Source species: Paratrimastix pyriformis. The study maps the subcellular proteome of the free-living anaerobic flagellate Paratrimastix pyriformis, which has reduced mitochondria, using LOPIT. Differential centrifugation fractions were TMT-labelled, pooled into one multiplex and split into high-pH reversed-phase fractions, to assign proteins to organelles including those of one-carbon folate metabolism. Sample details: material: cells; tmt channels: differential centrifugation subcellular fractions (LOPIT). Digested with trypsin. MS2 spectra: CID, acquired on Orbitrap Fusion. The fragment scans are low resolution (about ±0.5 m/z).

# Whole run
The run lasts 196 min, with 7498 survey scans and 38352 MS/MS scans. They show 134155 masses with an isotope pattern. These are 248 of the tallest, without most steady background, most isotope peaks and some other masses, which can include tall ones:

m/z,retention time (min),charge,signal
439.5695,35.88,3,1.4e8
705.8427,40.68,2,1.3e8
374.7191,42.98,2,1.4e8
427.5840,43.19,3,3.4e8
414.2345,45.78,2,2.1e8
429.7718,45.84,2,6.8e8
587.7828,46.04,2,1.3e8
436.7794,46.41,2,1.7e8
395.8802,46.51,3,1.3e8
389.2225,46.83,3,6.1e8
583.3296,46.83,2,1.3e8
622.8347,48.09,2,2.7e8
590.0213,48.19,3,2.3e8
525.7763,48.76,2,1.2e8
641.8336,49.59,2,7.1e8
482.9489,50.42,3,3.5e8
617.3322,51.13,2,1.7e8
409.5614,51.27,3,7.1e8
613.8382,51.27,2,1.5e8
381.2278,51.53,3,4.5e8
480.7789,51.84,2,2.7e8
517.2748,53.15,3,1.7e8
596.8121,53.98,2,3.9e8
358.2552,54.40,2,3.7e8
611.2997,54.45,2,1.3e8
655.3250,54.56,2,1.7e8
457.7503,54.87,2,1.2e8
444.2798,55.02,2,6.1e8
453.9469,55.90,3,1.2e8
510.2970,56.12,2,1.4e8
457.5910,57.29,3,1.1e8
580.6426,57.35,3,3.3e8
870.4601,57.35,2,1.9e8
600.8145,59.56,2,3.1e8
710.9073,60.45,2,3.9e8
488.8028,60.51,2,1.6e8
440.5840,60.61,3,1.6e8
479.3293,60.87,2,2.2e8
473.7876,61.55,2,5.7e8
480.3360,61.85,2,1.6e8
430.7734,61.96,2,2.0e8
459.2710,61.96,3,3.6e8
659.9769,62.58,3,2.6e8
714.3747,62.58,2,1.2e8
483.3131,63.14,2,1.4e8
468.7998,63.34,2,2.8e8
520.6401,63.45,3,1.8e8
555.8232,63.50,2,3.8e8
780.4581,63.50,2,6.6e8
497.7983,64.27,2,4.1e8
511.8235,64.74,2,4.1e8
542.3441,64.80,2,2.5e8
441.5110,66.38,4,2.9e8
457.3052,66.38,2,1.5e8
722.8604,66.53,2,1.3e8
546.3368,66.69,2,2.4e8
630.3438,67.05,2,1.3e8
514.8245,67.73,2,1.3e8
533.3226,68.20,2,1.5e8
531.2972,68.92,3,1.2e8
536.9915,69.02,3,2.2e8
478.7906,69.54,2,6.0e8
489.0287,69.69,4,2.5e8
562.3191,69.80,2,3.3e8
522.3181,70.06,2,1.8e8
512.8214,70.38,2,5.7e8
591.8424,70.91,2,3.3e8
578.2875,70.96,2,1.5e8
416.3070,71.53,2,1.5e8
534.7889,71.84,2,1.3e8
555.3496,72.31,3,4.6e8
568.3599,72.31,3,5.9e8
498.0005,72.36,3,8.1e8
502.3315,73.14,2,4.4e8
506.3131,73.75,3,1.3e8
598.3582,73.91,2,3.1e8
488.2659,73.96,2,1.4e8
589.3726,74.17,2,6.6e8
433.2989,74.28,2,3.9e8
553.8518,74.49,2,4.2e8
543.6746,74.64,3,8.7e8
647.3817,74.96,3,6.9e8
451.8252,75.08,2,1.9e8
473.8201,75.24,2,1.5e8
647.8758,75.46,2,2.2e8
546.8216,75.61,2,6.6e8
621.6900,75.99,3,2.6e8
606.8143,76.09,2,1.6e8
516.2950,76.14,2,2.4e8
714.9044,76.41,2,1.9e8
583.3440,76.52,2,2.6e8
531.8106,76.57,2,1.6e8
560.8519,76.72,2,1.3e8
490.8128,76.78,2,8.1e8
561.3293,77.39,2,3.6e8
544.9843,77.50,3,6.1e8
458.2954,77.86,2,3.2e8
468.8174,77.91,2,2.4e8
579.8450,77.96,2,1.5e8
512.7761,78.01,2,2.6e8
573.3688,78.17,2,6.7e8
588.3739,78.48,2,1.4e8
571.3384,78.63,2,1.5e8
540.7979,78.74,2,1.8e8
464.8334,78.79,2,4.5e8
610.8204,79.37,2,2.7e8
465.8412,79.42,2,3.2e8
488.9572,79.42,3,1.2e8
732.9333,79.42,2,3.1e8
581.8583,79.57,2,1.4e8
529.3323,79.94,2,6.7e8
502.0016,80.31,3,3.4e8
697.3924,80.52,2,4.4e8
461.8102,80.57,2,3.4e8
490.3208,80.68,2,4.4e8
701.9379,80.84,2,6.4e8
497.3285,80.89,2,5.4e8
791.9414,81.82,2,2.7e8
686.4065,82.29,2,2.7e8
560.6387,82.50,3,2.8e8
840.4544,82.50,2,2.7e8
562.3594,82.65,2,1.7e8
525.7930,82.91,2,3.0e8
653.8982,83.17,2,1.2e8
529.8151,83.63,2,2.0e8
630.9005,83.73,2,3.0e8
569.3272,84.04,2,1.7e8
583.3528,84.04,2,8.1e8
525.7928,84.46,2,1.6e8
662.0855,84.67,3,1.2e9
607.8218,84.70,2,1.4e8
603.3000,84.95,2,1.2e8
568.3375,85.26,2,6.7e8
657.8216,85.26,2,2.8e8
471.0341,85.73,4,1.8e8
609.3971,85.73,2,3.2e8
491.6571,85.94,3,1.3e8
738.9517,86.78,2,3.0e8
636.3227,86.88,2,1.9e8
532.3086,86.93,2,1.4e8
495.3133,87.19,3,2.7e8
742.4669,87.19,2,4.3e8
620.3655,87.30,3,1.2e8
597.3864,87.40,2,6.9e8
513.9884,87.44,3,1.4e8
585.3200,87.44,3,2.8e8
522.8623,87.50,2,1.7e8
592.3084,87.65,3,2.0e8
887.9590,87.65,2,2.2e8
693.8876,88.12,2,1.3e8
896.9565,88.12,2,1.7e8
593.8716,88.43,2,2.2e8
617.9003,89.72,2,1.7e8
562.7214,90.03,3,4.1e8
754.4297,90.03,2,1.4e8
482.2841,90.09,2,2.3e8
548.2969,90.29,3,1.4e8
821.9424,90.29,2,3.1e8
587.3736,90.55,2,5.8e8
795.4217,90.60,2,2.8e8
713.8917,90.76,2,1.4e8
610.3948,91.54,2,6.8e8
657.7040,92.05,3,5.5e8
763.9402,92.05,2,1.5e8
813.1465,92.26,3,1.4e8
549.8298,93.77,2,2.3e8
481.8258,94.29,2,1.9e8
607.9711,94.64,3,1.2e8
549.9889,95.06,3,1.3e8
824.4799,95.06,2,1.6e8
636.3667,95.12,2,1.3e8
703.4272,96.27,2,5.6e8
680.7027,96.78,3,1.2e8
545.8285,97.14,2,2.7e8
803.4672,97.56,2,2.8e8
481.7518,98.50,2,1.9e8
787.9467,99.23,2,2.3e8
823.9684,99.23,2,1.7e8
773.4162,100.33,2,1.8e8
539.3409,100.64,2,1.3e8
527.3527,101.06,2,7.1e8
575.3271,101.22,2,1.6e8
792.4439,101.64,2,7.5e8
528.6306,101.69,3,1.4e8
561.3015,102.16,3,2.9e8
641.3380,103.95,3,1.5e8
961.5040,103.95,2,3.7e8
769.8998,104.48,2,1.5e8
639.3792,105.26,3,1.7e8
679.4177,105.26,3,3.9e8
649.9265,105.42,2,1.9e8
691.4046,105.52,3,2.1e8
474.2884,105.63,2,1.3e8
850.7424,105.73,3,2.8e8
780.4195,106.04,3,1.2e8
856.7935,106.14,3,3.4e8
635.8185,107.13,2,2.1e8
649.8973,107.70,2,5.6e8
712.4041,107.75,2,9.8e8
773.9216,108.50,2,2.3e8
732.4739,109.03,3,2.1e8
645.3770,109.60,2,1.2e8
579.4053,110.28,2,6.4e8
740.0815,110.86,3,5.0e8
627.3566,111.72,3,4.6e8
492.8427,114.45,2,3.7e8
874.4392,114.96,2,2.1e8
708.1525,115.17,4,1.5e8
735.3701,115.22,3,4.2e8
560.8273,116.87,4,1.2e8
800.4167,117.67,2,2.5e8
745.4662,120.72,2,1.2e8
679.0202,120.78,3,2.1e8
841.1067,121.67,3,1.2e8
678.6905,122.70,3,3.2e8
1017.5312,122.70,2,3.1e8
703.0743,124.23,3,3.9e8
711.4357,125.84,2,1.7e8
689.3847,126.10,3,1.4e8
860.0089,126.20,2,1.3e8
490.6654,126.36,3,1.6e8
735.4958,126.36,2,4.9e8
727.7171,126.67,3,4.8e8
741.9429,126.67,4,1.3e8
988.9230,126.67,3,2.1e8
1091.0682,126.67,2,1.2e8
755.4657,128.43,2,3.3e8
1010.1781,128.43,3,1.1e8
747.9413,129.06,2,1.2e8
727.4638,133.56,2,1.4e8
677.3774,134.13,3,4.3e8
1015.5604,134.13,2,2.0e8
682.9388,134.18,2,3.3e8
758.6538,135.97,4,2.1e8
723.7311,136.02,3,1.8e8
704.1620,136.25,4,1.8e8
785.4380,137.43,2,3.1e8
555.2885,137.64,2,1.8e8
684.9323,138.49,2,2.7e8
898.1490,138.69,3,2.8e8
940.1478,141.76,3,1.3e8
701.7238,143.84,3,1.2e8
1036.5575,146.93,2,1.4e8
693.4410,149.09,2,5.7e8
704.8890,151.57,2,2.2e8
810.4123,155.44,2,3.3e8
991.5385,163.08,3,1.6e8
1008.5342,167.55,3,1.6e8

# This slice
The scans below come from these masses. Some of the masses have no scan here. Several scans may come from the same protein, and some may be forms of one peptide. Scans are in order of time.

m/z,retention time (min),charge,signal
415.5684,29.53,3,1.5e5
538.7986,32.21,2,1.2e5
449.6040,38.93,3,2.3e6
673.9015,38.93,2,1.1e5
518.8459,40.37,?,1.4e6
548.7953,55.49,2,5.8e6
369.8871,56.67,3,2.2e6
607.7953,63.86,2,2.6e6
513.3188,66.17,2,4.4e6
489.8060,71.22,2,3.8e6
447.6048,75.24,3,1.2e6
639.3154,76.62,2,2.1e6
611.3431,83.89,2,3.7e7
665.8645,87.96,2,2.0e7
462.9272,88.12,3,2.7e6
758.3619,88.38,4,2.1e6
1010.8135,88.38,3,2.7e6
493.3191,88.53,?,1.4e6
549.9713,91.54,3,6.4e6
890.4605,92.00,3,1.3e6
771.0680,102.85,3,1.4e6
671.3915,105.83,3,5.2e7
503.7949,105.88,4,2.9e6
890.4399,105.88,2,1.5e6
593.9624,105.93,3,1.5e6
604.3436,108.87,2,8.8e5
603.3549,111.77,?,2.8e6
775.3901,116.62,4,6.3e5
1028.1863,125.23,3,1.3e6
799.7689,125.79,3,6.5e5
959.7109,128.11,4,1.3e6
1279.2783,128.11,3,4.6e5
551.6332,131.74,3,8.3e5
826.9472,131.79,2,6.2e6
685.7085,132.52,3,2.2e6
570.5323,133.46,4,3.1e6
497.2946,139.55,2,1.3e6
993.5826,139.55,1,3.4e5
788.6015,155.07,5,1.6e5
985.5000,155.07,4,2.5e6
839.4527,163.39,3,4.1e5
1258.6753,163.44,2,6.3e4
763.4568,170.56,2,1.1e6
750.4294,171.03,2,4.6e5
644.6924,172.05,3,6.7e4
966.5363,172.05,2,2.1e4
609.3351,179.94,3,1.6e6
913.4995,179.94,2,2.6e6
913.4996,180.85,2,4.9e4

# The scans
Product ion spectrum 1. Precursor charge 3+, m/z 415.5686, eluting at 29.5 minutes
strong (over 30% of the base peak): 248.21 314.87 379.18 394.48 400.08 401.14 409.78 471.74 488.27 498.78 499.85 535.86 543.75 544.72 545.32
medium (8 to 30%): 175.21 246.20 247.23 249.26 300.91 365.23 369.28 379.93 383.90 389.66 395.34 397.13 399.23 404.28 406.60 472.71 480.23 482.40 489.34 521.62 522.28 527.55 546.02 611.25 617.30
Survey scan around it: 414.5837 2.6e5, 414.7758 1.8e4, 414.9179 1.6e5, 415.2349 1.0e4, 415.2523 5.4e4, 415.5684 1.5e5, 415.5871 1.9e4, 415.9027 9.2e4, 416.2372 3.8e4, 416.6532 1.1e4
Annotated peaks: {"175.21": "y1", "314.87": "b3^2", "379.18": "b4^2", "399.23": "y3-H2O", "409.78": "p-H2O^3", "471.74": "b6^2", "482.40": "b2-NH3", "488.27": "y4", "489.34": "y4 iso1", "535.86": "b7^2", "617.30": "y5"}
ID: [TMT6plex]-RLEEANQR
How sure: 65%

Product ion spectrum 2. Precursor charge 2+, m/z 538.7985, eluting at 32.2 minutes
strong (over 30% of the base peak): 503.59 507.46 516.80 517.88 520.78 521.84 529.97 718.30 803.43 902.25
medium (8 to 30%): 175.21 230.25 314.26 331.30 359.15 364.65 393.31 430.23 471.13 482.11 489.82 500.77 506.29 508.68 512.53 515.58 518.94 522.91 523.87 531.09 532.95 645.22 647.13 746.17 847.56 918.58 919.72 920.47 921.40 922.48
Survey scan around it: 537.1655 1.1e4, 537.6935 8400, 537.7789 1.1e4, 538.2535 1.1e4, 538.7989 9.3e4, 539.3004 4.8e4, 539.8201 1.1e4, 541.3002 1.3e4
Annotated peaks: {"175.21": "y1", "331.30": "y3 or a1", "359.15": "b1", "430.23": "b2", "529.97": "p-H2O^2", "645.22": "b4", "647.13": "y6", "718.30": "y7", "746.17": "b5", "803.43": "b6", "902.25": "b7"}
ID: [TMT6plex]-EATNTGVR
How sure: 90%

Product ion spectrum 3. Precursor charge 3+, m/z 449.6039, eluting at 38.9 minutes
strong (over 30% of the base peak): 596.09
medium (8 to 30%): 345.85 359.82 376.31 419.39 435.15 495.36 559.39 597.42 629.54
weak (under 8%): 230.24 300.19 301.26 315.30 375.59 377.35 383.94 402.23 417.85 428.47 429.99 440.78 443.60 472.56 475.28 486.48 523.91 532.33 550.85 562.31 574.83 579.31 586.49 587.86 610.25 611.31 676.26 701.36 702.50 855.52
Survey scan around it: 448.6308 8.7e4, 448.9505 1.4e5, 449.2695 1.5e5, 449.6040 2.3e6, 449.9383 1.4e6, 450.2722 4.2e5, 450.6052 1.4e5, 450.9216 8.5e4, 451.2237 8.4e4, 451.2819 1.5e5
Annotated peaks: {"301.26": "b1", "315.30": "y4^2", "359.82": "b4^2", "376.31": "y1", "377.35": "y1 iso1", "402.23": "b2", "475.28": "y2", "486.48": "b7^2", "523.91": "y7^2", "532.33": "y3", "562.31": "b3", "629.54": "y4", "701.36": "b4-NH3", "702.50": "b4-NH3 iso1"}
ID: [TMT6plex]-ATC[Carbamidomethyl]RPGVK[TMT6plex]
How sure: 98%

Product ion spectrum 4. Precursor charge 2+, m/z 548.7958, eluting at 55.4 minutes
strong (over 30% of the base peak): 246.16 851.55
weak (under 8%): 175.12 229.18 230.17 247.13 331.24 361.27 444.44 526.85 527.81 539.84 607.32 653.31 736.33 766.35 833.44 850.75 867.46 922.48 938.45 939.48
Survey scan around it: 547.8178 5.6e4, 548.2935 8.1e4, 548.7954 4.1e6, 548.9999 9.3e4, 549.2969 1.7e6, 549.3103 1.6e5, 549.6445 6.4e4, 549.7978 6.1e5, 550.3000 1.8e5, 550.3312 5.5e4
Annotated peaks: {"175.12": "y1", "229.18": "y2-NH3", "246.16": "y2", "331.24": "b1", "361.27": "y3", "539.84": "p-H2O^2", "736.33": "b4", "833.44": "b5-H2O", "851.55": "b5", "922.48": "b6"}
ID: [TMT6plex]-TLYEDAR
How sure: 99%

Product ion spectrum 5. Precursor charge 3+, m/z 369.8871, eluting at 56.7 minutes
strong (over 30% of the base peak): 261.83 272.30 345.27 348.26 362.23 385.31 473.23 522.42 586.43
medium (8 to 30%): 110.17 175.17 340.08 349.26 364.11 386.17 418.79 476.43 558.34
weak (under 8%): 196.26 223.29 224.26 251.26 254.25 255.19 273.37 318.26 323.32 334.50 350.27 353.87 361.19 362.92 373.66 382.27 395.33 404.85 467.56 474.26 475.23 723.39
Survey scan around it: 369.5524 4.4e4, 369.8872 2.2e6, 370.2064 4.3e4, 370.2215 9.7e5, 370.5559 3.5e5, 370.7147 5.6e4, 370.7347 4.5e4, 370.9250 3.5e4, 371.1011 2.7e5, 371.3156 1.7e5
Annotated peaks: {"110.17": "H immonium", "175.17": "y1", "254.25": "y2-H2O", "261.83": "y4^2", "272.30": "y2", "318.26": "y5^2", "345.27": "b1", "362.23": "b4^2", "364.11": "p-H2O^3", "382.27": "y6^2", "385.31": "y3", "386.17": "y3 iso1", "418.79": "b5^2", "467.56": "b6^2", "473.23": "b2", "474.26": "b2 iso1", "522.42": "y4", "558.34": "a3", "586.43": "b3", "723.39": "b4"}
ID: [TMT6plex]-DQLHLPR
How sure: 99%

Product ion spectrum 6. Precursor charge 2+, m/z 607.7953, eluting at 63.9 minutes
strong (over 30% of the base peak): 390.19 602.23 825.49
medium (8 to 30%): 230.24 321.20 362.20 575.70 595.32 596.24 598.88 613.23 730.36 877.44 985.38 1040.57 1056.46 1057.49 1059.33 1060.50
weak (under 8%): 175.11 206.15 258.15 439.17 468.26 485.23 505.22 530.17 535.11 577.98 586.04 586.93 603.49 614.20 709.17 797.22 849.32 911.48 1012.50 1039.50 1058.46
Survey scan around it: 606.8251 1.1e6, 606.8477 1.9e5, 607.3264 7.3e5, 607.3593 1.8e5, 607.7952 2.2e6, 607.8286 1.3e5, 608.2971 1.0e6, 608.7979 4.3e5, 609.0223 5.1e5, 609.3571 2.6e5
Annotated peaks: {"175.11": "y1", "321.20": "y2-NH3", "362.20": "a1", "390.19": "b1", "468.26": "y3-NH3", "485.23": "y3", "595.32": "y4-H2O", "596.24": "y4-H2O iso1", "598.88": "p-H2O^2", "602.23": "b3", "613.23": "y4", "614.20": "y4 iso1", "730.36": "b4", "825.49": "y6", "877.44": "b5", "1012.50": "a6", "1040.57": "b6"}
ID: [TMT6plex]-C[Carbamidomethyl]PDQFYR
How sure: 99%

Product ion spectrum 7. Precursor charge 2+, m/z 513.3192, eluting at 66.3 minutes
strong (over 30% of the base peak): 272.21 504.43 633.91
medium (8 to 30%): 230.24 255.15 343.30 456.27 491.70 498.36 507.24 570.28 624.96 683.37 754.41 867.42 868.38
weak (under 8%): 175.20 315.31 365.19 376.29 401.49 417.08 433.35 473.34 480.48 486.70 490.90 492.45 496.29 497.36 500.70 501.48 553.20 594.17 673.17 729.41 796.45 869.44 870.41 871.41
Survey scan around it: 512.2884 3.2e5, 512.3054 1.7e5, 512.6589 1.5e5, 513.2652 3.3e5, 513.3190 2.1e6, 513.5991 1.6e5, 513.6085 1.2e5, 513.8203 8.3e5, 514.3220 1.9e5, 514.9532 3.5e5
Annotated peaks: {"175.20": "y1", "255.15": "y2-NH3", "272.21": "y2", "315.31": "a1", "343.30": "b1", "456.27": "y4 or b2", "504.43": "p-H2O^2", "570.28": "y5 or b3", "683.37": "y6", "754.41": "b5"}
ID: [TMT6plex]-LINPSPR
How sure: 60%

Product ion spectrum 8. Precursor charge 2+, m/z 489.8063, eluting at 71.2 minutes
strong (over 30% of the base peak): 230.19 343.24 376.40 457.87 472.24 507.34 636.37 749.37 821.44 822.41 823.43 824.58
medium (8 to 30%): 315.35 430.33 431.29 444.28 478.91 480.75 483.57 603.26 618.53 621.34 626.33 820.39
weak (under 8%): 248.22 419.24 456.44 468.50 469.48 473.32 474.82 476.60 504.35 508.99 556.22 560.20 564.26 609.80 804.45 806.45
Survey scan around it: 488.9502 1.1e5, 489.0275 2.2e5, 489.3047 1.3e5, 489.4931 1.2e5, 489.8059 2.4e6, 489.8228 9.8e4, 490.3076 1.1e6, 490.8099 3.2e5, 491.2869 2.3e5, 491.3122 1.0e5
Annotated peaks: no ion series assigned
ID: no confident match

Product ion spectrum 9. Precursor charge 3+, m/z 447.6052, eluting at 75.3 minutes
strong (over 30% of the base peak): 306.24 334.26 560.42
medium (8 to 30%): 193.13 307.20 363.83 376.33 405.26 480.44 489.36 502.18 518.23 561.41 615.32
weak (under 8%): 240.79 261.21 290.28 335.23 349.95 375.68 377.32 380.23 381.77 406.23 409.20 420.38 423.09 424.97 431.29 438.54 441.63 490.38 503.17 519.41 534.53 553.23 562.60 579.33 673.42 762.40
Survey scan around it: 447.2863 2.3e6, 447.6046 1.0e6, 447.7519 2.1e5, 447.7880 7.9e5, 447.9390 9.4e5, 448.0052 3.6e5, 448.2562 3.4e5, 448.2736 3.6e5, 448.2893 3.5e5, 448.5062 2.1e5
Annotated peaks: {"240.79": "b2^2", "290.28": "b3^2", "363.83": "b4^2", "381.77": "y6^2", "420.38": "b5^2", "502.18": "y4", "503.17": "y4 iso1", "579.33": "b3", "615.32": "y5", "762.40": "y6"}
ID: [TMT6plex]-LHVFLAQQR
How sure: 99%

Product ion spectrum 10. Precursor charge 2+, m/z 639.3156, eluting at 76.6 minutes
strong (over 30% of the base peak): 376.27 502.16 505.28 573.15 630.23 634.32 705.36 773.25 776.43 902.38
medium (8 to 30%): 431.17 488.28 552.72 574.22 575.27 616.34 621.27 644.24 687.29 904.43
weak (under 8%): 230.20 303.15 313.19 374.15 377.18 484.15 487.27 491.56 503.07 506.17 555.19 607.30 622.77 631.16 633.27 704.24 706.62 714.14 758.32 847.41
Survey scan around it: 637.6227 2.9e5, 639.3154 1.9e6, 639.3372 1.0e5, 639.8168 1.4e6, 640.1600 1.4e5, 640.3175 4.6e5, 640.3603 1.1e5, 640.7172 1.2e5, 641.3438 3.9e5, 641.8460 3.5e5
Annotated peaks: {"303.15": "b2", "374.15": "b3", "376.27": "y1", "377.18": "y1 iso1", "431.17": "b4", "484.15": "b5-H2O", "487.27": "y2-H2O", "488.28": "y2-NH3 or y8^2", "502.16": "b5", "503.07": "b5 iso1", "505.28": "y2", "506.17": "y2 iso1", "552.72": "y9^2", "555.19": "b6-H2O", "573.15": "b6", "574.22": "b6 iso1", "616.34": "y3-H2O", "630.23": "p-H2O^2", "634.32": "y3", "644.24": "b7", "687.29": "y4-H2O", "705.36": "y4", "758.32": "y5-H2O", "773.25": "b8", "776.43": "y5", "847.41": "y6", "902.38": "b9", "904.43": "y7"}
ID: [Acetyl]-MEAGAAAEEK[TMT6plex]
How sure: 99%

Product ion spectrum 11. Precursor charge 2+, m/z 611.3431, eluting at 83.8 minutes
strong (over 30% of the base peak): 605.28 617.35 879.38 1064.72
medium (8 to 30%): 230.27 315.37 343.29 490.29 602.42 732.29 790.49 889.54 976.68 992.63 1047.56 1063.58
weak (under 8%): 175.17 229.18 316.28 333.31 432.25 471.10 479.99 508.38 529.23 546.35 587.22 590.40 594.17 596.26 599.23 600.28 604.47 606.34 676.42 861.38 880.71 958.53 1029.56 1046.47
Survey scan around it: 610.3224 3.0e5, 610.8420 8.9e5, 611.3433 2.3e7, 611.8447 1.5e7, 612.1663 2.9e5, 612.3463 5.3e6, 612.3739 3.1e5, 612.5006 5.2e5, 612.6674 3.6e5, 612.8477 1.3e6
Annotated peaks: {"175.17": "y1", "229.18": "y2-NH3", "315.37": "a1", "333.31": "y3", "343.29": "b1", "432.25": "y4", "490.29": "b2", "529.23": "y5-NH3", "546.35": "y5", "587.22": "b3-H2O", "600.28": "y6-NH3", "602.42": "p-H2O^2", "605.28": "b3", "606.34": "b3 iso1", "617.35": "y6", "676.42": "b4", "732.29": "y7", "790.49": "b5", "861.38": "y8-H2O", "879.38": "y8", "889.54": "b6", "958.53": "b7-H2O", "976.68": "b7", "1029.56": "b8-H2O", "1047.56": "b8"}
ID: [TMT6plex]-IFDANVSAR
How sure: 99%

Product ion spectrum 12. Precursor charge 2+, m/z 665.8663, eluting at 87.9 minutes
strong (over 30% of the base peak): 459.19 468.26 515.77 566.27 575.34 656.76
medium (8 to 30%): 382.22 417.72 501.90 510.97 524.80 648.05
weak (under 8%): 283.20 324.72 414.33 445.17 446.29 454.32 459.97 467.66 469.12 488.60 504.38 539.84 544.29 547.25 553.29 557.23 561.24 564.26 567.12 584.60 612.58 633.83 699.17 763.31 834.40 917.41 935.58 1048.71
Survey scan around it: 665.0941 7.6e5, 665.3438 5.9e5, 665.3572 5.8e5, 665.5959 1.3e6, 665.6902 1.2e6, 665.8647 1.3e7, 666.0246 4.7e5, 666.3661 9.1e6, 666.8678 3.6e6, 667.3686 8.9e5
Annotated peaks: {"283.20": "y2", "382.22": "b5^2", "414.33": "b2", "417.72": "b6^2", "459.19": "y8^2", "468.26": "b7^2", "515.77": "y9^2", "524.80": "b8^2", "575.34": "b9^2", "648.05": "b4", "656.76": "p-H2O^2", "763.31": "b5", "834.40": "b6", "935.58": "b7", "1048.71": "b8"}
ID: [TMT6plex]-ALPHDATLTY
How sure: 99%

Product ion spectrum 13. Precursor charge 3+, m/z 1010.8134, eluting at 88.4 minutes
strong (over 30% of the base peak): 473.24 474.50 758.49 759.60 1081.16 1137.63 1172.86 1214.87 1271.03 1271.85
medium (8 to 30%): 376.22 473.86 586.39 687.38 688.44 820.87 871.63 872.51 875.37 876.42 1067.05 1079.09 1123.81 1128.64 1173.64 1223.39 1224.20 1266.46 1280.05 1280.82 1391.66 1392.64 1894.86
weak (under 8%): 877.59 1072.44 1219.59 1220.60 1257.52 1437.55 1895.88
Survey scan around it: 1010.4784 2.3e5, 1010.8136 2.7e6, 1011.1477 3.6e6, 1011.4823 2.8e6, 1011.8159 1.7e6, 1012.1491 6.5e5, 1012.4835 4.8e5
Annotated peaks: {"376.22": "y1", "473.24": "y2 or a3", "586.39": "y3", "687.38": "y4", "758.49": "y5", "820.87": "y12^2", "871.63": "y6", "872.51": "y6 iso1", "875.37": "b7", "876.42": "b7 iso1", "1072.44": "b9-H2O", "1137.63": "y8", "1172.86": "b20^2", "1219.59": "b10", "1223.39": "b21^2", "1257.52": "y21-NH3^2", "1271.03": "b22-H2O^2 or b22-NH3^2", "1280.05": "b22^2", "1391.66": "b12"}
ID: [TMT6plex]-AAEMGADSQEGDEEEDEHIATIPK[TMT6plex]
How sure: 90%

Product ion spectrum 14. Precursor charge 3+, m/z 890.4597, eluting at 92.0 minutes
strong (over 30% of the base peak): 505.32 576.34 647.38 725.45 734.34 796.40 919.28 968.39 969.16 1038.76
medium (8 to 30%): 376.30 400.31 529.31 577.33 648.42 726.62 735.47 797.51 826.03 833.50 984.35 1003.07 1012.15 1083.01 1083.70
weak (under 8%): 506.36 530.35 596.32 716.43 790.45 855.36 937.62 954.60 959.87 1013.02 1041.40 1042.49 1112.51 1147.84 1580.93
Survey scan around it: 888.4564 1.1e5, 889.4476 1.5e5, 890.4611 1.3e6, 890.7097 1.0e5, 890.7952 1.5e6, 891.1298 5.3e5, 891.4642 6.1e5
Annotated peaks: {"376.30": "y1", "400.31": "b2", "505.32": "y2", "506.36": "y2 iso1", "529.31": "b3", "530.35": "b3 iso1", "576.34": "y3", "577.33": "y3 iso1", "647.38": "y4", "648.42": "y4 iso1", "716.43": "y5-H2O", "725.45": "b5", "726.62": "b5 iso1", "734.34": "y5", "735.47": "y5 iso1", "790.45": "b13^2", "796.40": "b6", "797.51": "b6 iso1", "826.03": "b14^2", "833.50": "y6", "919.28": "b16^2", "937.62": "y16^2", "968.39": "b17^2", "1003.07": "b18-H2O^2", "1012.15": "b18^2", "1038.76": "b19-H2O^2", "1083.01": "b20^2", "1147.84": "b21^2"}
ID: [TMT6plex]-AVEPVAPQNADEEAEGVSAAEK[TMT6plex]
How sure: 90%

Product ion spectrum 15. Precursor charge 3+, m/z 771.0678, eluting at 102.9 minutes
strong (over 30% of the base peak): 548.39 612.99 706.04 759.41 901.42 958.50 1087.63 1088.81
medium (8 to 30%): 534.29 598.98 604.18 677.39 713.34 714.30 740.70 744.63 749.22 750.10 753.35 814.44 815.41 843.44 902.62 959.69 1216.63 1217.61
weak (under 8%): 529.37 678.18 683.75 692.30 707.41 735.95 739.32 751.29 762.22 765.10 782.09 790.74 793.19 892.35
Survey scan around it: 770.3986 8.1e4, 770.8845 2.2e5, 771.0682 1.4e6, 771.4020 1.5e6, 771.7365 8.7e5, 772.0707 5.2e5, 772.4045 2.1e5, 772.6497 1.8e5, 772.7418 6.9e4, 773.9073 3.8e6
Annotated peaks: {"529.37": "b3", "548.39": "b8^2", "612.99": "b9^2", "677.39": "y11^2", "706.04": "b10^2", "713.34": "y6", "714.30": "y6 iso1", "749.22": "b11^2", "765.10": "p-H2O^3", "814.44": "y7", "843.44": "b6", "901.42": "y8", "958.50": "b7", "959.69": "b7 iso1", "1087.63": "y9", "1216.63": "y10", "1217.61": "y10 iso1"}
ID: [TMT6plex]-GLETNVDHEWSTPLNTIR
How sure: 99%

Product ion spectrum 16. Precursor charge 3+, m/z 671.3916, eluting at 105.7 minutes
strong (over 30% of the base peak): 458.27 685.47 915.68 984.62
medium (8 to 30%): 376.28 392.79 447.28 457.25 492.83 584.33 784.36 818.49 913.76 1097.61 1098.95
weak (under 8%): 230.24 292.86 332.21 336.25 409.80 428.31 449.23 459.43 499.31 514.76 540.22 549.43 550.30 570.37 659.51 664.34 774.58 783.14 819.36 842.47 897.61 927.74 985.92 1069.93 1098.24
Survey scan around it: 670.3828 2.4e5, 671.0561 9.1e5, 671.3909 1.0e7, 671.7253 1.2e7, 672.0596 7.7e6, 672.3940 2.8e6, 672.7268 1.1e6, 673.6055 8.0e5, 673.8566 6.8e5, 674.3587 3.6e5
Annotated peaks: {"292.86": "y3^2", "336.25": "y4^2", "376.28": "y1", "392.79": "b6^2", "409.80": "y5^2", "428.31": "b2", "447.28": "y2", "457.25": "b7^2", "458.27": "y6^2", "492.83": "b8^2", "499.31": "b3", "514.76": "y7^2", "549.43": "b9^2", "550.30": "y8^2", "570.37": "b4", "584.33": "y3", "664.34": "y10^2", "685.47": "b5", "774.58": "b13-H2O^2", "818.49": "y5", "842.47": "y14^2", "915.68": "y6", "984.62": "b8", "1097.61": "b9"}
ID: [TMT6plex]-VVAADVEAIPFSHAK[TMT6plex]
How sure: 99%

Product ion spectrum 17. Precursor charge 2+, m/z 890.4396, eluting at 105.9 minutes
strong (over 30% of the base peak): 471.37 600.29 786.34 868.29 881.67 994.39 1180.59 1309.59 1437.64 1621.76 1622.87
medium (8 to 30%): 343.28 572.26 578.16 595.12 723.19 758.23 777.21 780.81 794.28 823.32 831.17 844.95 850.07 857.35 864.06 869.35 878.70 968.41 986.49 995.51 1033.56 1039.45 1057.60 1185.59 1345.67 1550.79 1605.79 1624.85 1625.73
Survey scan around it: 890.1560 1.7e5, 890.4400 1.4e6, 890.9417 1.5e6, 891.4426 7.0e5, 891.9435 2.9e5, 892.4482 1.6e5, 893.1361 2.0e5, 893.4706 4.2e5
Annotated peaks: {"343.28": "b1", "471.37": "b2", "572.26": "a3", "578.16": "y4-NH3", "595.12": "y4", "600.29": "b3", "723.19": "y5", "777.21": "y6-NH3", "786.34": "b4", "794.28": "y6", "881.67": "p-H2O^2", "986.49": "b6", "994.39": "y8", "995.51": "y8 iso1", "1057.60": "b7", "1180.59": "y9", "1185.59": "b8", "1309.59": "y10", "1345.67": "b9", "1437.64": "y11", "1605.79": "b11"}
ID: [TMT6plex]-LQEWVTAQC[Carbamidomethyl]MER
How sure: 99%

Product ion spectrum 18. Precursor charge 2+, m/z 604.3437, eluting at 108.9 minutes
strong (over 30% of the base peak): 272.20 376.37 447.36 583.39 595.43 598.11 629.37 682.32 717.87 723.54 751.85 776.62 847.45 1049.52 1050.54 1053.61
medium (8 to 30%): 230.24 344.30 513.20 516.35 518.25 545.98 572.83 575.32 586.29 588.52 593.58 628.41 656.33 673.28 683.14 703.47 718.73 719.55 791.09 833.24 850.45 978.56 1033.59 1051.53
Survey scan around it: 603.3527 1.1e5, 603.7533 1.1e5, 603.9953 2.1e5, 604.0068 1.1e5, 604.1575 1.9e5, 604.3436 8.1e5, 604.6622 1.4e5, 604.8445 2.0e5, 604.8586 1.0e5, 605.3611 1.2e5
Annotated peaks: {"344.30": "y2-NH3", "516.35": "b4", "595.43": "p-H2O^2", "629.37": "b5", "776.62": "b6", "847.45": "b7", "850.45": "y7", "1033.59": "b8"}
ID: [TMT6plex]-GAASLFAWR
How sure: 99%

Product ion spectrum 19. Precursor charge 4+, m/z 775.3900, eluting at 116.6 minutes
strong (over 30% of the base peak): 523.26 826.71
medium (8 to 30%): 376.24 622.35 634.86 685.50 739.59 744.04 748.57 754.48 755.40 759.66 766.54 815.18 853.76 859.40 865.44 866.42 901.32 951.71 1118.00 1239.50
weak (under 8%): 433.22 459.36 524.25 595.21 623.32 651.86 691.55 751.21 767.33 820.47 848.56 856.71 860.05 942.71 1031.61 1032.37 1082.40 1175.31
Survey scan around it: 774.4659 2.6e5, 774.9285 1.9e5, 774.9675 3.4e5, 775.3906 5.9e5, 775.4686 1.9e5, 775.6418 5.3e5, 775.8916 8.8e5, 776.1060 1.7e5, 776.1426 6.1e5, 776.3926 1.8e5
Annotated peaks: {"376.24": "y1", "433.22": "y5^2", "523.26": "y2", "524.25": "y2 iso1", "622.35": "y3", "623.32": "y3 iso1", "685.50": "y10^2", "751.21": "y4", "815.18": "b13^2", "848.56": "y5-NH3", "865.44": "y5", "866.42": "y5 iso1", "901.32": "b15^2", "951.71": "b16^2", "1031.61": "b17^2", "1082.40": "b18^2", "1118.00": "b19^2", "1239.50": "b21^2"}
ID: [TMT6plex]-IFVDGTLNHMGDVTATC[Carbamidomethyl]TANEVM[Oxidation]K[TMT6plex]
How sure: 90%

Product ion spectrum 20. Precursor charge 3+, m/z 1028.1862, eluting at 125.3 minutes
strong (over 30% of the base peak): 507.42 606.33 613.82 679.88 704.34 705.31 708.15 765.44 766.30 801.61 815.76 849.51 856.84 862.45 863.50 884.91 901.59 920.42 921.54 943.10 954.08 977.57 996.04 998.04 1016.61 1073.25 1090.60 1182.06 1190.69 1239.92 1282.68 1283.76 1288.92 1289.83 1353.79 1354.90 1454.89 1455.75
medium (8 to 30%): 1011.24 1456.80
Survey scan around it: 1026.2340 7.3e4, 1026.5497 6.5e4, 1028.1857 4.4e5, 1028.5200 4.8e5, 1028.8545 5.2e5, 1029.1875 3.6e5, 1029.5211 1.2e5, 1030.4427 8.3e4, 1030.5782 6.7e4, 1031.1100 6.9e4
Against scan 19, the neutral mass is about 15.99 Da lighter. Shifted by that mass: that scan's y2 to 507.42, y3 to 606.33, y5 to 849.51.
Annotated peaks: {"507.42": "y2", "606.33": "y3", "613.82": "b9^2", "704.34": "b4", "705.31": "b4 iso1", "708.15": "b11^2", "765.44": "b12^2", "849.51": "y5", "862.45": "b6", "920.42": "y6", "1282.68": "y9", "1288.92": "b22^2", "1353.79": "y10", "1454.89": "y11", "1455.75": "y11 iso1"}
ID: [TMT6plex]-IFVDGTLNHMGDVTATC[Carbamidomethyl]TANEVMK[TMT6plex]
How sure: 99%

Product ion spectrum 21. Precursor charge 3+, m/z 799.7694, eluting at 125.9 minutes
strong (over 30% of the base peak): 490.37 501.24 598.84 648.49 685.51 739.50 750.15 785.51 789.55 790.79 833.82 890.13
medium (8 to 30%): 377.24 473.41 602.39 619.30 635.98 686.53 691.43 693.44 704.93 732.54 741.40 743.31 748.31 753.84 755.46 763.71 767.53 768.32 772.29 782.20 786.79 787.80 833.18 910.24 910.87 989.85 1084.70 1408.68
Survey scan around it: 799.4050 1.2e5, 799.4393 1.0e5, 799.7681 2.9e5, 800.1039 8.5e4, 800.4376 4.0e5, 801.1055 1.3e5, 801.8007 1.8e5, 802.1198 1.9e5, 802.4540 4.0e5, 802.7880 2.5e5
Annotated peaks: {"473.41": "a3 or y2-NH3", "490.37": "y2", "501.24": "b3", "598.84": "b10^2", "602.39": "y3-NH3", "619.30": "y3", "648.49": "b11^2", "704.93": "b12^2", "732.54": "y4", "739.50": "b13-H2O^2", "748.31": "b13^2", "750.15": "y12-H2O^2", "789.55": "y5", "833.82": "b15^2", "890.13": "b16^2", "989.85": "y7", "1084.70": "y8-H2O", "1408.68": "b12"}
ID: [TMT6plex]-EAAPGPEDEAVLSLGLENK[TMT6plex]
How sure: 90%

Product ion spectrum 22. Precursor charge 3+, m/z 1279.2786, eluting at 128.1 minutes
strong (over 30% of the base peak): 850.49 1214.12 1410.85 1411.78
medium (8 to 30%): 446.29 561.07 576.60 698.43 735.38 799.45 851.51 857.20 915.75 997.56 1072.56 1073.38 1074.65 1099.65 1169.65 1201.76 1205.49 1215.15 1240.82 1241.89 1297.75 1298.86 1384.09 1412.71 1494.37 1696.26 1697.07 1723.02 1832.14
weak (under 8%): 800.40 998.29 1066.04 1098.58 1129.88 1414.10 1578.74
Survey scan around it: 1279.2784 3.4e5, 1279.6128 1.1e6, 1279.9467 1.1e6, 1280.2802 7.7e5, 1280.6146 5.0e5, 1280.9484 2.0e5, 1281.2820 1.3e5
Annotated peaks: {"446.29": "y4", "698.43": "y6", "735.38": "b5", "799.45": "y7", "800.40": "y7 iso1", "850.49": "b6", "851.51": "b6 iso1", "997.56": "b7", "1072.56": "y9", "1073.38": "y9 iso1", "1098.58": "b8", "1129.88": "y18^2", "1169.65": "b9", "1240.82": "b10", "1241.89": "b10 iso1", "1297.75": "b11", "1298.86": "y22^2", "1410.85": "b12", "1578.74": "b14", "1696.26": "b28^2"}
ID: [TMT6plex]-YVGSVDFTAAGIPAQWDDEQQQQC[Carbamidomethyl]LTHDGTLR
How sure: 90%

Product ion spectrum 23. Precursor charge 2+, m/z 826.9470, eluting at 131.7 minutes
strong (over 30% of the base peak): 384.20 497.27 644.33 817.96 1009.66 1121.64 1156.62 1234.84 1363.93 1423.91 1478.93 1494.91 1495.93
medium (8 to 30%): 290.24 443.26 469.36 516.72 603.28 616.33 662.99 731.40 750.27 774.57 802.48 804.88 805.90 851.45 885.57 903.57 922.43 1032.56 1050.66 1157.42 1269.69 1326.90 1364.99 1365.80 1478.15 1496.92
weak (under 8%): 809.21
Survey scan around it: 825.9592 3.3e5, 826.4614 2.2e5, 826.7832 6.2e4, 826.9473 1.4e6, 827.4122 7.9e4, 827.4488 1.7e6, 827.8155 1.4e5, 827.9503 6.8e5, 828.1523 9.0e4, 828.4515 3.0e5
Annotated peaks: {"290.24": "y2", "384.20": "b2", "469.36": "a3", "497.27": "b3", "603.28": "y5", "616.33": "a4", "644.33": "b4", "731.40": "b5", "750.27": "y6", "774.57": "a6", "802.48": "b6", "817.96": "p-H2O^2", "851.45": "y7", "885.57": "b7-H2O", "903.57": "b7", "922.43": "y8", "1009.66": "y9", "1032.56": "b8-H2O", "1050.66": "b8", "1121.64": "b9", "1156.62": "y10", "1157.42": "y10 iso1", "1234.84": "b10", "1269.69": "y11", "1326.90": "y12", "1363.93": "b11", "1364.99": "b11 iso1", "1478.93": "b12"}
ID: [TMT6plex]-PGLFSATFALEDR
How sure: 99%

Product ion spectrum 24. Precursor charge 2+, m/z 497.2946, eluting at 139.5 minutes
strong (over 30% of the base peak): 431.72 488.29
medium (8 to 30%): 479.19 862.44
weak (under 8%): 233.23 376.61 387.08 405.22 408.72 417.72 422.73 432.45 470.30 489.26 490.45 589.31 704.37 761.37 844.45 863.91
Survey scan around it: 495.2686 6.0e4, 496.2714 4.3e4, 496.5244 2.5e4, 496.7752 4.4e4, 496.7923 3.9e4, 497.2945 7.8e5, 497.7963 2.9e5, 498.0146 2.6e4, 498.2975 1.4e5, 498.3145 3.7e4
Annotated peaks: {"387.08": "y4-H2O", "405.22": "y4", "488.29": "p-H2O^2", "589.31": "b3", "704.37": "b4", "761.37": "b5", "844.45": "b6-H2O", "862.44": "b6"}
ID: [TMT6plex]-IFVDGTL
How sure: 99%

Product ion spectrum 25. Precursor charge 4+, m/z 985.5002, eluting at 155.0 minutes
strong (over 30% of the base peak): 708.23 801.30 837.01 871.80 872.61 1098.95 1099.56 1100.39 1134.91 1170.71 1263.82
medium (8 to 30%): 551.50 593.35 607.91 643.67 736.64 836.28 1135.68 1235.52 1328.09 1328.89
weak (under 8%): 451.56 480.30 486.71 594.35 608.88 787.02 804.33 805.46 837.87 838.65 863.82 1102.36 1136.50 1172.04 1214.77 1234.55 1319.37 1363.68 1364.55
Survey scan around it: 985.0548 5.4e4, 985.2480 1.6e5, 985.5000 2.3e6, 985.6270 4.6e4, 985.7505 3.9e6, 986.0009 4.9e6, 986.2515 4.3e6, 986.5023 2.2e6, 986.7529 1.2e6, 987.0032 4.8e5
Annotated peaks: {"451.56": "b6^2", "480.30": "b2", "551.50": "b8^2", "593.35": "b3", "594.35": "b3 iso1", "607.91": "b9^2", "643.67": "b10^2", "708.23": "b11^2", "736.64": "b12^2", "801.30": "b13^2", "804.33": "b5", "805.46": "b5 iso1", "836.28": "b14^2", "1098.95": "y19^2", "1134.91": "y20^2 or b30^3", "1214.77": "b9", "1234.55": "y22^2", "1328.09": "y24^2"}
ID: [TMT6plex]-HLLPNPAELAEGEAAPMPLFVADHAFEFGTQYAR
How sure: 90%

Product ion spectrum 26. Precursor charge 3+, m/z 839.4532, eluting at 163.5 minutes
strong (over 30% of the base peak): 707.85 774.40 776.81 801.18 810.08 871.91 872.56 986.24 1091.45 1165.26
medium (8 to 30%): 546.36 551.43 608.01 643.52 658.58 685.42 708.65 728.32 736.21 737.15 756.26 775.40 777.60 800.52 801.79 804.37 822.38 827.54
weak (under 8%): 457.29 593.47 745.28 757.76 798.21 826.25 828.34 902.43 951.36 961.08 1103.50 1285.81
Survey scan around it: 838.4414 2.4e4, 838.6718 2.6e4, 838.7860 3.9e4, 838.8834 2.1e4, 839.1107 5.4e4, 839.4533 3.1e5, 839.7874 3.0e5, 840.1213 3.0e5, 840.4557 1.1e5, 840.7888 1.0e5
Compared with scan 25, this peptide measures about 1422.63 Da lighter. Recurring here: that scan's b3, b5, b8^2, b9^2, b10^2, b11^2, b12^2 and b13^2.
Annotated peaks: {"546.36": "y5", "551.43": "b8^2", "593.47": "b3", "608.01": "b9^2", "643.52": "b10^2", "707.85": "b11^2", "736.21": "b12^2", "756.26": "y7-H2O", "774.40": "y7", "775.40": "y7 iso1", "801.18": "b13^2", "804.37": "b5", "827.54": "b14-H2O^2 or y8-H2O", "871.91": "b15^2", "986.24": "b17^2", "1091.45": "b19^2", "1285.81": "b10"}
ID: [TMT6plex]-HLLPNPAELAEGEAAPMPLFVA
How sure: 99%

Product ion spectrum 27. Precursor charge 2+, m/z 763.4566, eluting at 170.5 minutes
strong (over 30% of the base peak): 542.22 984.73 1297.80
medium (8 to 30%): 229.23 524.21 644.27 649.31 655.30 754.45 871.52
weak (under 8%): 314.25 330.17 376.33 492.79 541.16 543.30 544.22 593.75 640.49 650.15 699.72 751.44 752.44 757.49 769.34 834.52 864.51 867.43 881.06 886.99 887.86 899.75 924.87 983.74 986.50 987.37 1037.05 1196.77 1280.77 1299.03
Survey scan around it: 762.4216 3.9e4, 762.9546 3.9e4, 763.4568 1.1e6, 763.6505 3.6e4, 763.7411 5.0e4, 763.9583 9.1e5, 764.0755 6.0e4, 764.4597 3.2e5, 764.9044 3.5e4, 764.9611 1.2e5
Annotated peaks: {"229.23": "y2", "330.17": "y3", "524.21": "y5-H2O", "542.22": "y5", "543.30": "y5 iso1", "644.27": "b4", "655.30": "y6", "751.44": "y7-H2O", "754.45": "p-H2O^2", "757.49": "b5", "769.34": "y7", "864.51": "y8-H2O", "871.52": "b6", "984.73": "b7", "1196.77": "b9", "1280.77": "b10-NH3", "1297.80": "b10"}
ID: [TMT6plex]-ISTLINLPDTPL
How sure: 99%

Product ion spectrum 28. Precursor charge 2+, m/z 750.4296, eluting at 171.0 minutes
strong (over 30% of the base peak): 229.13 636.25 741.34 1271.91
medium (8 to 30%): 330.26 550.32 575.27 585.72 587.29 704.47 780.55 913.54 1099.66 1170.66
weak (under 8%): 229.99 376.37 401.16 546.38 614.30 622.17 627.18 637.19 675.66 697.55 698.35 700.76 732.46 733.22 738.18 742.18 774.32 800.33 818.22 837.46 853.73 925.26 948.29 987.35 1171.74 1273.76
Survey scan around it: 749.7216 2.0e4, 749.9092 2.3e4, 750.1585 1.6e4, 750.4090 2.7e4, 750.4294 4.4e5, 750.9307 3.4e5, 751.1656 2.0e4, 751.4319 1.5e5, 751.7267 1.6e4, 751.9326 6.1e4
Annotated peaks: {"229.13": "y2", "330.26": "y3", "401.16": "y4", "575.27": "b3", "587.29": "y5", "741.34": "p-H2O^2", "800.33": "b5", "913.54": "b6", "1099.66": "b7", "1170.66": "b8", "1171.74": "b8 iso1", "1271.91": "b9"}
ID: [TMT6plex]-MLTPQLWATPL
How sure: 99%

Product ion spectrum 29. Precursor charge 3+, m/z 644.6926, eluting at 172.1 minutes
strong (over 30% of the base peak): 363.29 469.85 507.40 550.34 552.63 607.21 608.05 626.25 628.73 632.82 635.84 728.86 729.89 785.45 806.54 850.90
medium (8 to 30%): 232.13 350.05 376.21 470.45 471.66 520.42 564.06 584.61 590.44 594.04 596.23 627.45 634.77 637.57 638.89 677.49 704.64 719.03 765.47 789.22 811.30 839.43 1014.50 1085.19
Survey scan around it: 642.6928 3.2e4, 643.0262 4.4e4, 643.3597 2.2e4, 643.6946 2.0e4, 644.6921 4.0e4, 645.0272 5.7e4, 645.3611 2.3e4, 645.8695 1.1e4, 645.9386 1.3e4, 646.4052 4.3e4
Annotated peaks: {"232.13": "y2", "363.29": "y3", "507.40": "b8^2", "564.06": "b9^2", "607.21": "b10^2", "638.89": "p-H2O^3", "728.86": "b12^2", "785.45": "b13^2", "789.22": "y7-NH3", "806.54": "y7", "811.30": "b6", "850.90": "b14^2"}
ID: [TMT6plex]-AGNLLLMALSNELMGR
How sure: 90%

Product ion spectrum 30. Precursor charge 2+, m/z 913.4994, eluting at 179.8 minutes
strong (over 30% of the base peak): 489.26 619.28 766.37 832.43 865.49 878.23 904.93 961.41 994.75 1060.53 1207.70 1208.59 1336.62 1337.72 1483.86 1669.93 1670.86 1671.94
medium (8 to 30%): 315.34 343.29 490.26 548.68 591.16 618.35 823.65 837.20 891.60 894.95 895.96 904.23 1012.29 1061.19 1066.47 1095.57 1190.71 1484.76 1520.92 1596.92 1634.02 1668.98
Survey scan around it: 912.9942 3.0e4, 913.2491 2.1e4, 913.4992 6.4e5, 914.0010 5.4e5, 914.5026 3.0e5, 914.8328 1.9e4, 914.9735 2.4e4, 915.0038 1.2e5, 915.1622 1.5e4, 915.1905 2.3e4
Annotated peaks: {"315.34": "a1", "343.29": "b1", "489.26": "y4", "490.26": "b2", "618.35": "y5", "619.28": "b3", "766.37": "b4", "832.43": "y7", "865.49": "b5", "904.93": "p-H2O^2", "961.41": "y8", "1060.53": "y9", "1095.57": "b7", "1190.71": "b8-H2O", "1207.70": "y10", "1336.62": "y11", "1337.72": "b9", "1483.86": "y12", "1484.76": "y12 iso1"}
ID: [TMT6plex]-LFEFVETLENSIR
How sure: 99%

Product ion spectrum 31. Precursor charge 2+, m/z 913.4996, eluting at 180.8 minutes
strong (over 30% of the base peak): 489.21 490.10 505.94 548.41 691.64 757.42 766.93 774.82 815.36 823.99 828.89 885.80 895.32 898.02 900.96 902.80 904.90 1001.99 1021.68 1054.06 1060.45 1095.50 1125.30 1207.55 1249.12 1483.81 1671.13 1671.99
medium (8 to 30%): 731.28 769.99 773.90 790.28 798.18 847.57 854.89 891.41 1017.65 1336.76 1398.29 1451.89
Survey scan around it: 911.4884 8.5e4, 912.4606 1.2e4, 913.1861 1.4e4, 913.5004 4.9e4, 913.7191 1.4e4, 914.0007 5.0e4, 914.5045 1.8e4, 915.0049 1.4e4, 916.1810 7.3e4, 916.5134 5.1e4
The same precursor as scan 30. Recurring here: that scan's b7, y4, y9, y10, y11 and y12.
Annotated peaks: {"489.21": "y4", "731.28": "y6", "847.57": "b5-H2O", "904.90": "p-H2O^2", "1060.45": "y9", "1095.50": "b7", "1207.55": "y10", "1336.76": "y11", "1483.81": "y12"}
ID: [TMT6plex]-LFEFVETLENSIR
How sure: 98%

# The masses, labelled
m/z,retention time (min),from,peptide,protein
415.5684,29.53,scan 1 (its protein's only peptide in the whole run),[TMT6plex]-RLEEANQR (uncertain),"RPGR-interacting protein 1 first C2 domain-containing protein (A0ABQ8UCB3), if the peptide is right (rests on one peptide)"
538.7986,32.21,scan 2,[TMT6plex]-EATNTGVR,Methionine aminopeptidase 2 (A0ABQ8UIP8)
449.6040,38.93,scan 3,[TMT6plex]-ATC[Carbamidomethyl]RPGVK[TMT6plex],Methionine aminopeptidase 2 (A0ABQ8UIP8)
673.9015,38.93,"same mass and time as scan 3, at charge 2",[TMT6plex]-ATC[Carbamidomethyl]RPGVK[TMT6plex],Methionine aminopeptidase 2 (A0ABQ8UIP8)
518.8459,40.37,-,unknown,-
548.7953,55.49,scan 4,[TMT6plex]-TLYEDAR,histidine kinase (A0ABQ8UMS0)
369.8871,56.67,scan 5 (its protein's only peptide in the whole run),[TMT6plex]-DQLHLPR,N-acetyltransferase domain-containing protein (A0ABQ8UA30) (rests on one peptide)
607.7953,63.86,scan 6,[TMT6plex]-C[Carbamidomethyl]PDQFYR,Uncharacterized protein (A0ABQ8UVQ0)
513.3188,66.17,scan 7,[TMT6plex]-LINPSPR (uncertain),"Uncharacterized protein (A0ABQ8UVQ0), if the peptide is right"
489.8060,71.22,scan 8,unknown,-
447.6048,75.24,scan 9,[TMT6plex]-LHVFLAQQR,histidine kinase (A0ABQ8UMS0)
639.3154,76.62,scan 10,[Acetyl]-MEAGAAAEEK[TMT6plex],Methionine aminopeptidase 2 (A0ABQ8UIP8)
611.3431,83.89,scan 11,[TMT6plex]-IFDANVSAR,Uncharacterized protein (A0ABQ8URQ0)
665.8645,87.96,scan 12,[TMT6plex]-ALPHDATLTY,Uncharacterized protein (A0ABQ8URQ0)
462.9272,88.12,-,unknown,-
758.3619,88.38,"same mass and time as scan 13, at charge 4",[TMT6plex]-AAEMGADSQEGDEEEDEHIATIPK[TMT6plex],histidine kinase (A0ABQ8UMS0)
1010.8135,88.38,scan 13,[TMT6plex]-AAEMGADSQEGDEEEDEHIATIPK[TMT6plex],histidine kinase (A0ABQ8UMS0)
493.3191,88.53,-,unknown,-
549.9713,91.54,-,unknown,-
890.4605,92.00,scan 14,[TMT6plex]-AVEPVAPQNADEEAEGVSAAEK[TMT6plex],Methionine aminopeptidase 2 (A0ABQ8UIP8)
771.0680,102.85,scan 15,[TMT6plex]-GLETNVDHEWSTPLNTIR,Uncharacterized protein (A0ABQ8URQ0)
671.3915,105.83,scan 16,[TMT6plex]-VVAADVEAIPFSHAK[TMT6plex],Uncharacterized protein (A0ABQ8URQ0)
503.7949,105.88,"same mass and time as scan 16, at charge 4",[TMT6plex]-VVAADVEAIPFSHAK[TMT6plex],Uncharacterized protein (A0ABQ8URQ0)
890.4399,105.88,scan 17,[TMT6plex]-LQEWVTAQC[Carbamidomethyl]MER,Uncharacterized protein (A0ABQ8UVQ0)
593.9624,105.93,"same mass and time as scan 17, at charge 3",[TMT6plex]-LQEWVTAQC[Carbamidomethyl]MER,Uncharacterized protein (A0ABQ8UVQ0)
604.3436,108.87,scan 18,[TMT6plex]-GAASLFAWR,Uncharacterized protein (A0ABQ8UVQ0)
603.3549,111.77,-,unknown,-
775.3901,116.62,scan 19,[TMT6plex]-IFVDGTLNHMGDVTATC[Carbamidomethyl]TANEVM[Oxidation]K[TMT6plex],Uncharacterized protein (A0ABQ8URQ0)
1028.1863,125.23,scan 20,[TMT6plex]-IFVDGTLNHMGDVTATC[Carbamidomethyl]TANEVMK[TMT6plex],Uncharacterized protein (A0ABQ8URQ0)
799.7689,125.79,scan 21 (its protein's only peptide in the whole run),[TMT6plex]-EAAPGPEDEAVLSLGLENK[TMT6plex],J domain-containing protein (A0ABQ8UC23) (rests on one peptide)
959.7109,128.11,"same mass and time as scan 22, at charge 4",[TMT6plex]-YVGSVDFTAAGIPAQWDDEQQQQC[Carbamidomethyl]LTHDGTLR,histidine kinase (A0ABQ8UMS0)
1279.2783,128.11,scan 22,[TMT6plex]-YVGSVDFTAAGIPAQWDDEQQQQC[Carbamidomethyl]LTHDGTLR,histidine kinase (A0ABQ8UMS0)
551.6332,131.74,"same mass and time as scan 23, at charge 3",[TMT6plex]-PGLFSATFALEDR,Uncharacterized protein (A0ABQ8URQ0)
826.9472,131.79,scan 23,[TMT6plex]-PGLFSATFALEDR,Uncharacterized protein (A0ABQ8URQ0)
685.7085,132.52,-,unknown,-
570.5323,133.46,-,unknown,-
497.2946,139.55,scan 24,[TMT6plex]-IFVDGTL,Uncharacterized protein (A0ABQ8URQ0)
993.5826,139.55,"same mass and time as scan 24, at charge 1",[TMT6plex]-IFVDGTL,Uncharacterized protein (A0ABQ8URQ0)
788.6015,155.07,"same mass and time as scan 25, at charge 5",[TMT6plex]-HLLPNPAELAEGEAAPMPLFVADHAFEFGTQYAR,Uncharacterized protein (A0ABQ8URQ0)
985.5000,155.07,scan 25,[TMT6plex]-HLLPNPAELAEGEAAPMPLFVADHAFEFGTQYAR,Uncharacterized protein (A0ABQ8URQ0)
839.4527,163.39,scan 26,[TMT6plex]-HLLPNPAELAEGEAAPMPLFVA,Uncharacterized protein (A0ABQ8URQ0)
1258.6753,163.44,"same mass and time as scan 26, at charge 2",[TMT6plex]-HLLPNPAELAEGEAAPMPLFVA,Uncharacterized protein (A0ABQ8URQ0)
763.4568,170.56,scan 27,[TMT6plex]-ISTLINLPDTPL,Uncharacterized protein (A0ABQ8URQ0)
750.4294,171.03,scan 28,[TMT6plex]-MLTPQLWATPL,Uncharacterized protein (A0ABQ8UVQ0)
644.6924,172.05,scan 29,[TMT6plex]-AGNLLLMALSNELMGR,histidine kinase (A0ABQ8UMS0)
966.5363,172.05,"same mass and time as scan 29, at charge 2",[TMT6plex]-AGNLLLMALSNELMGR,histidine kinase (A0ABQ8UMS0)
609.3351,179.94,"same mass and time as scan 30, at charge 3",[TMT6plex]-LFEFVETLENSIR,Methionine aminopeptidase 2 (A0ABQ8UIP8)
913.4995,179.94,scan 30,[TMT6plex]-LFEFVETLENSIR,Methionine aminopeptidase 2 (A0ABQ8UIP8)
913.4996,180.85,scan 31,[TMT6plex]-LFEFVETLENSIR,Methionine aminopeptidase 2 (A0ABQ8UIP8)

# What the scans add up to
- Scans 2, 3, 10, 14, 30 and 31: 5 peptides of Methionine aminopeptidase 2 (PAPYR_4890, A0ABQ8UIP8). These scans cover residues 1-10, 12-33, 177-197 and 278-285 of its 476 residues.
- Scans 4, 9, 13, 22 and 29: 5 peptides of histidine kinase (PAPYR_5602, A0ABQ8UMS0). These scans cover residues 489-497, 952-983, 995-1001, 1004-1027 and 3027-3042 of its 5354 residues.
- Scans 6, 17, 18 and 28: 4 peptides of Uncharacterized protein (PAPYR_652, A0ABQ8UVQ0). These scans cover residues 351-359, 381-391 and 402-420 of its 482 residues. Scan 7 may belong here too.
- Scans 11, 12, 15, 16, 19, 20, 23, 24, 25, 26 and 27: 10 peptides of Uncharacterized protein (PAPYR_2234, A0ABQ8URQ0). These scans cover residues 48-56, 64-87, 113-139, 145-162, 170-182, 195-204 and 211-244 of its 316 residues.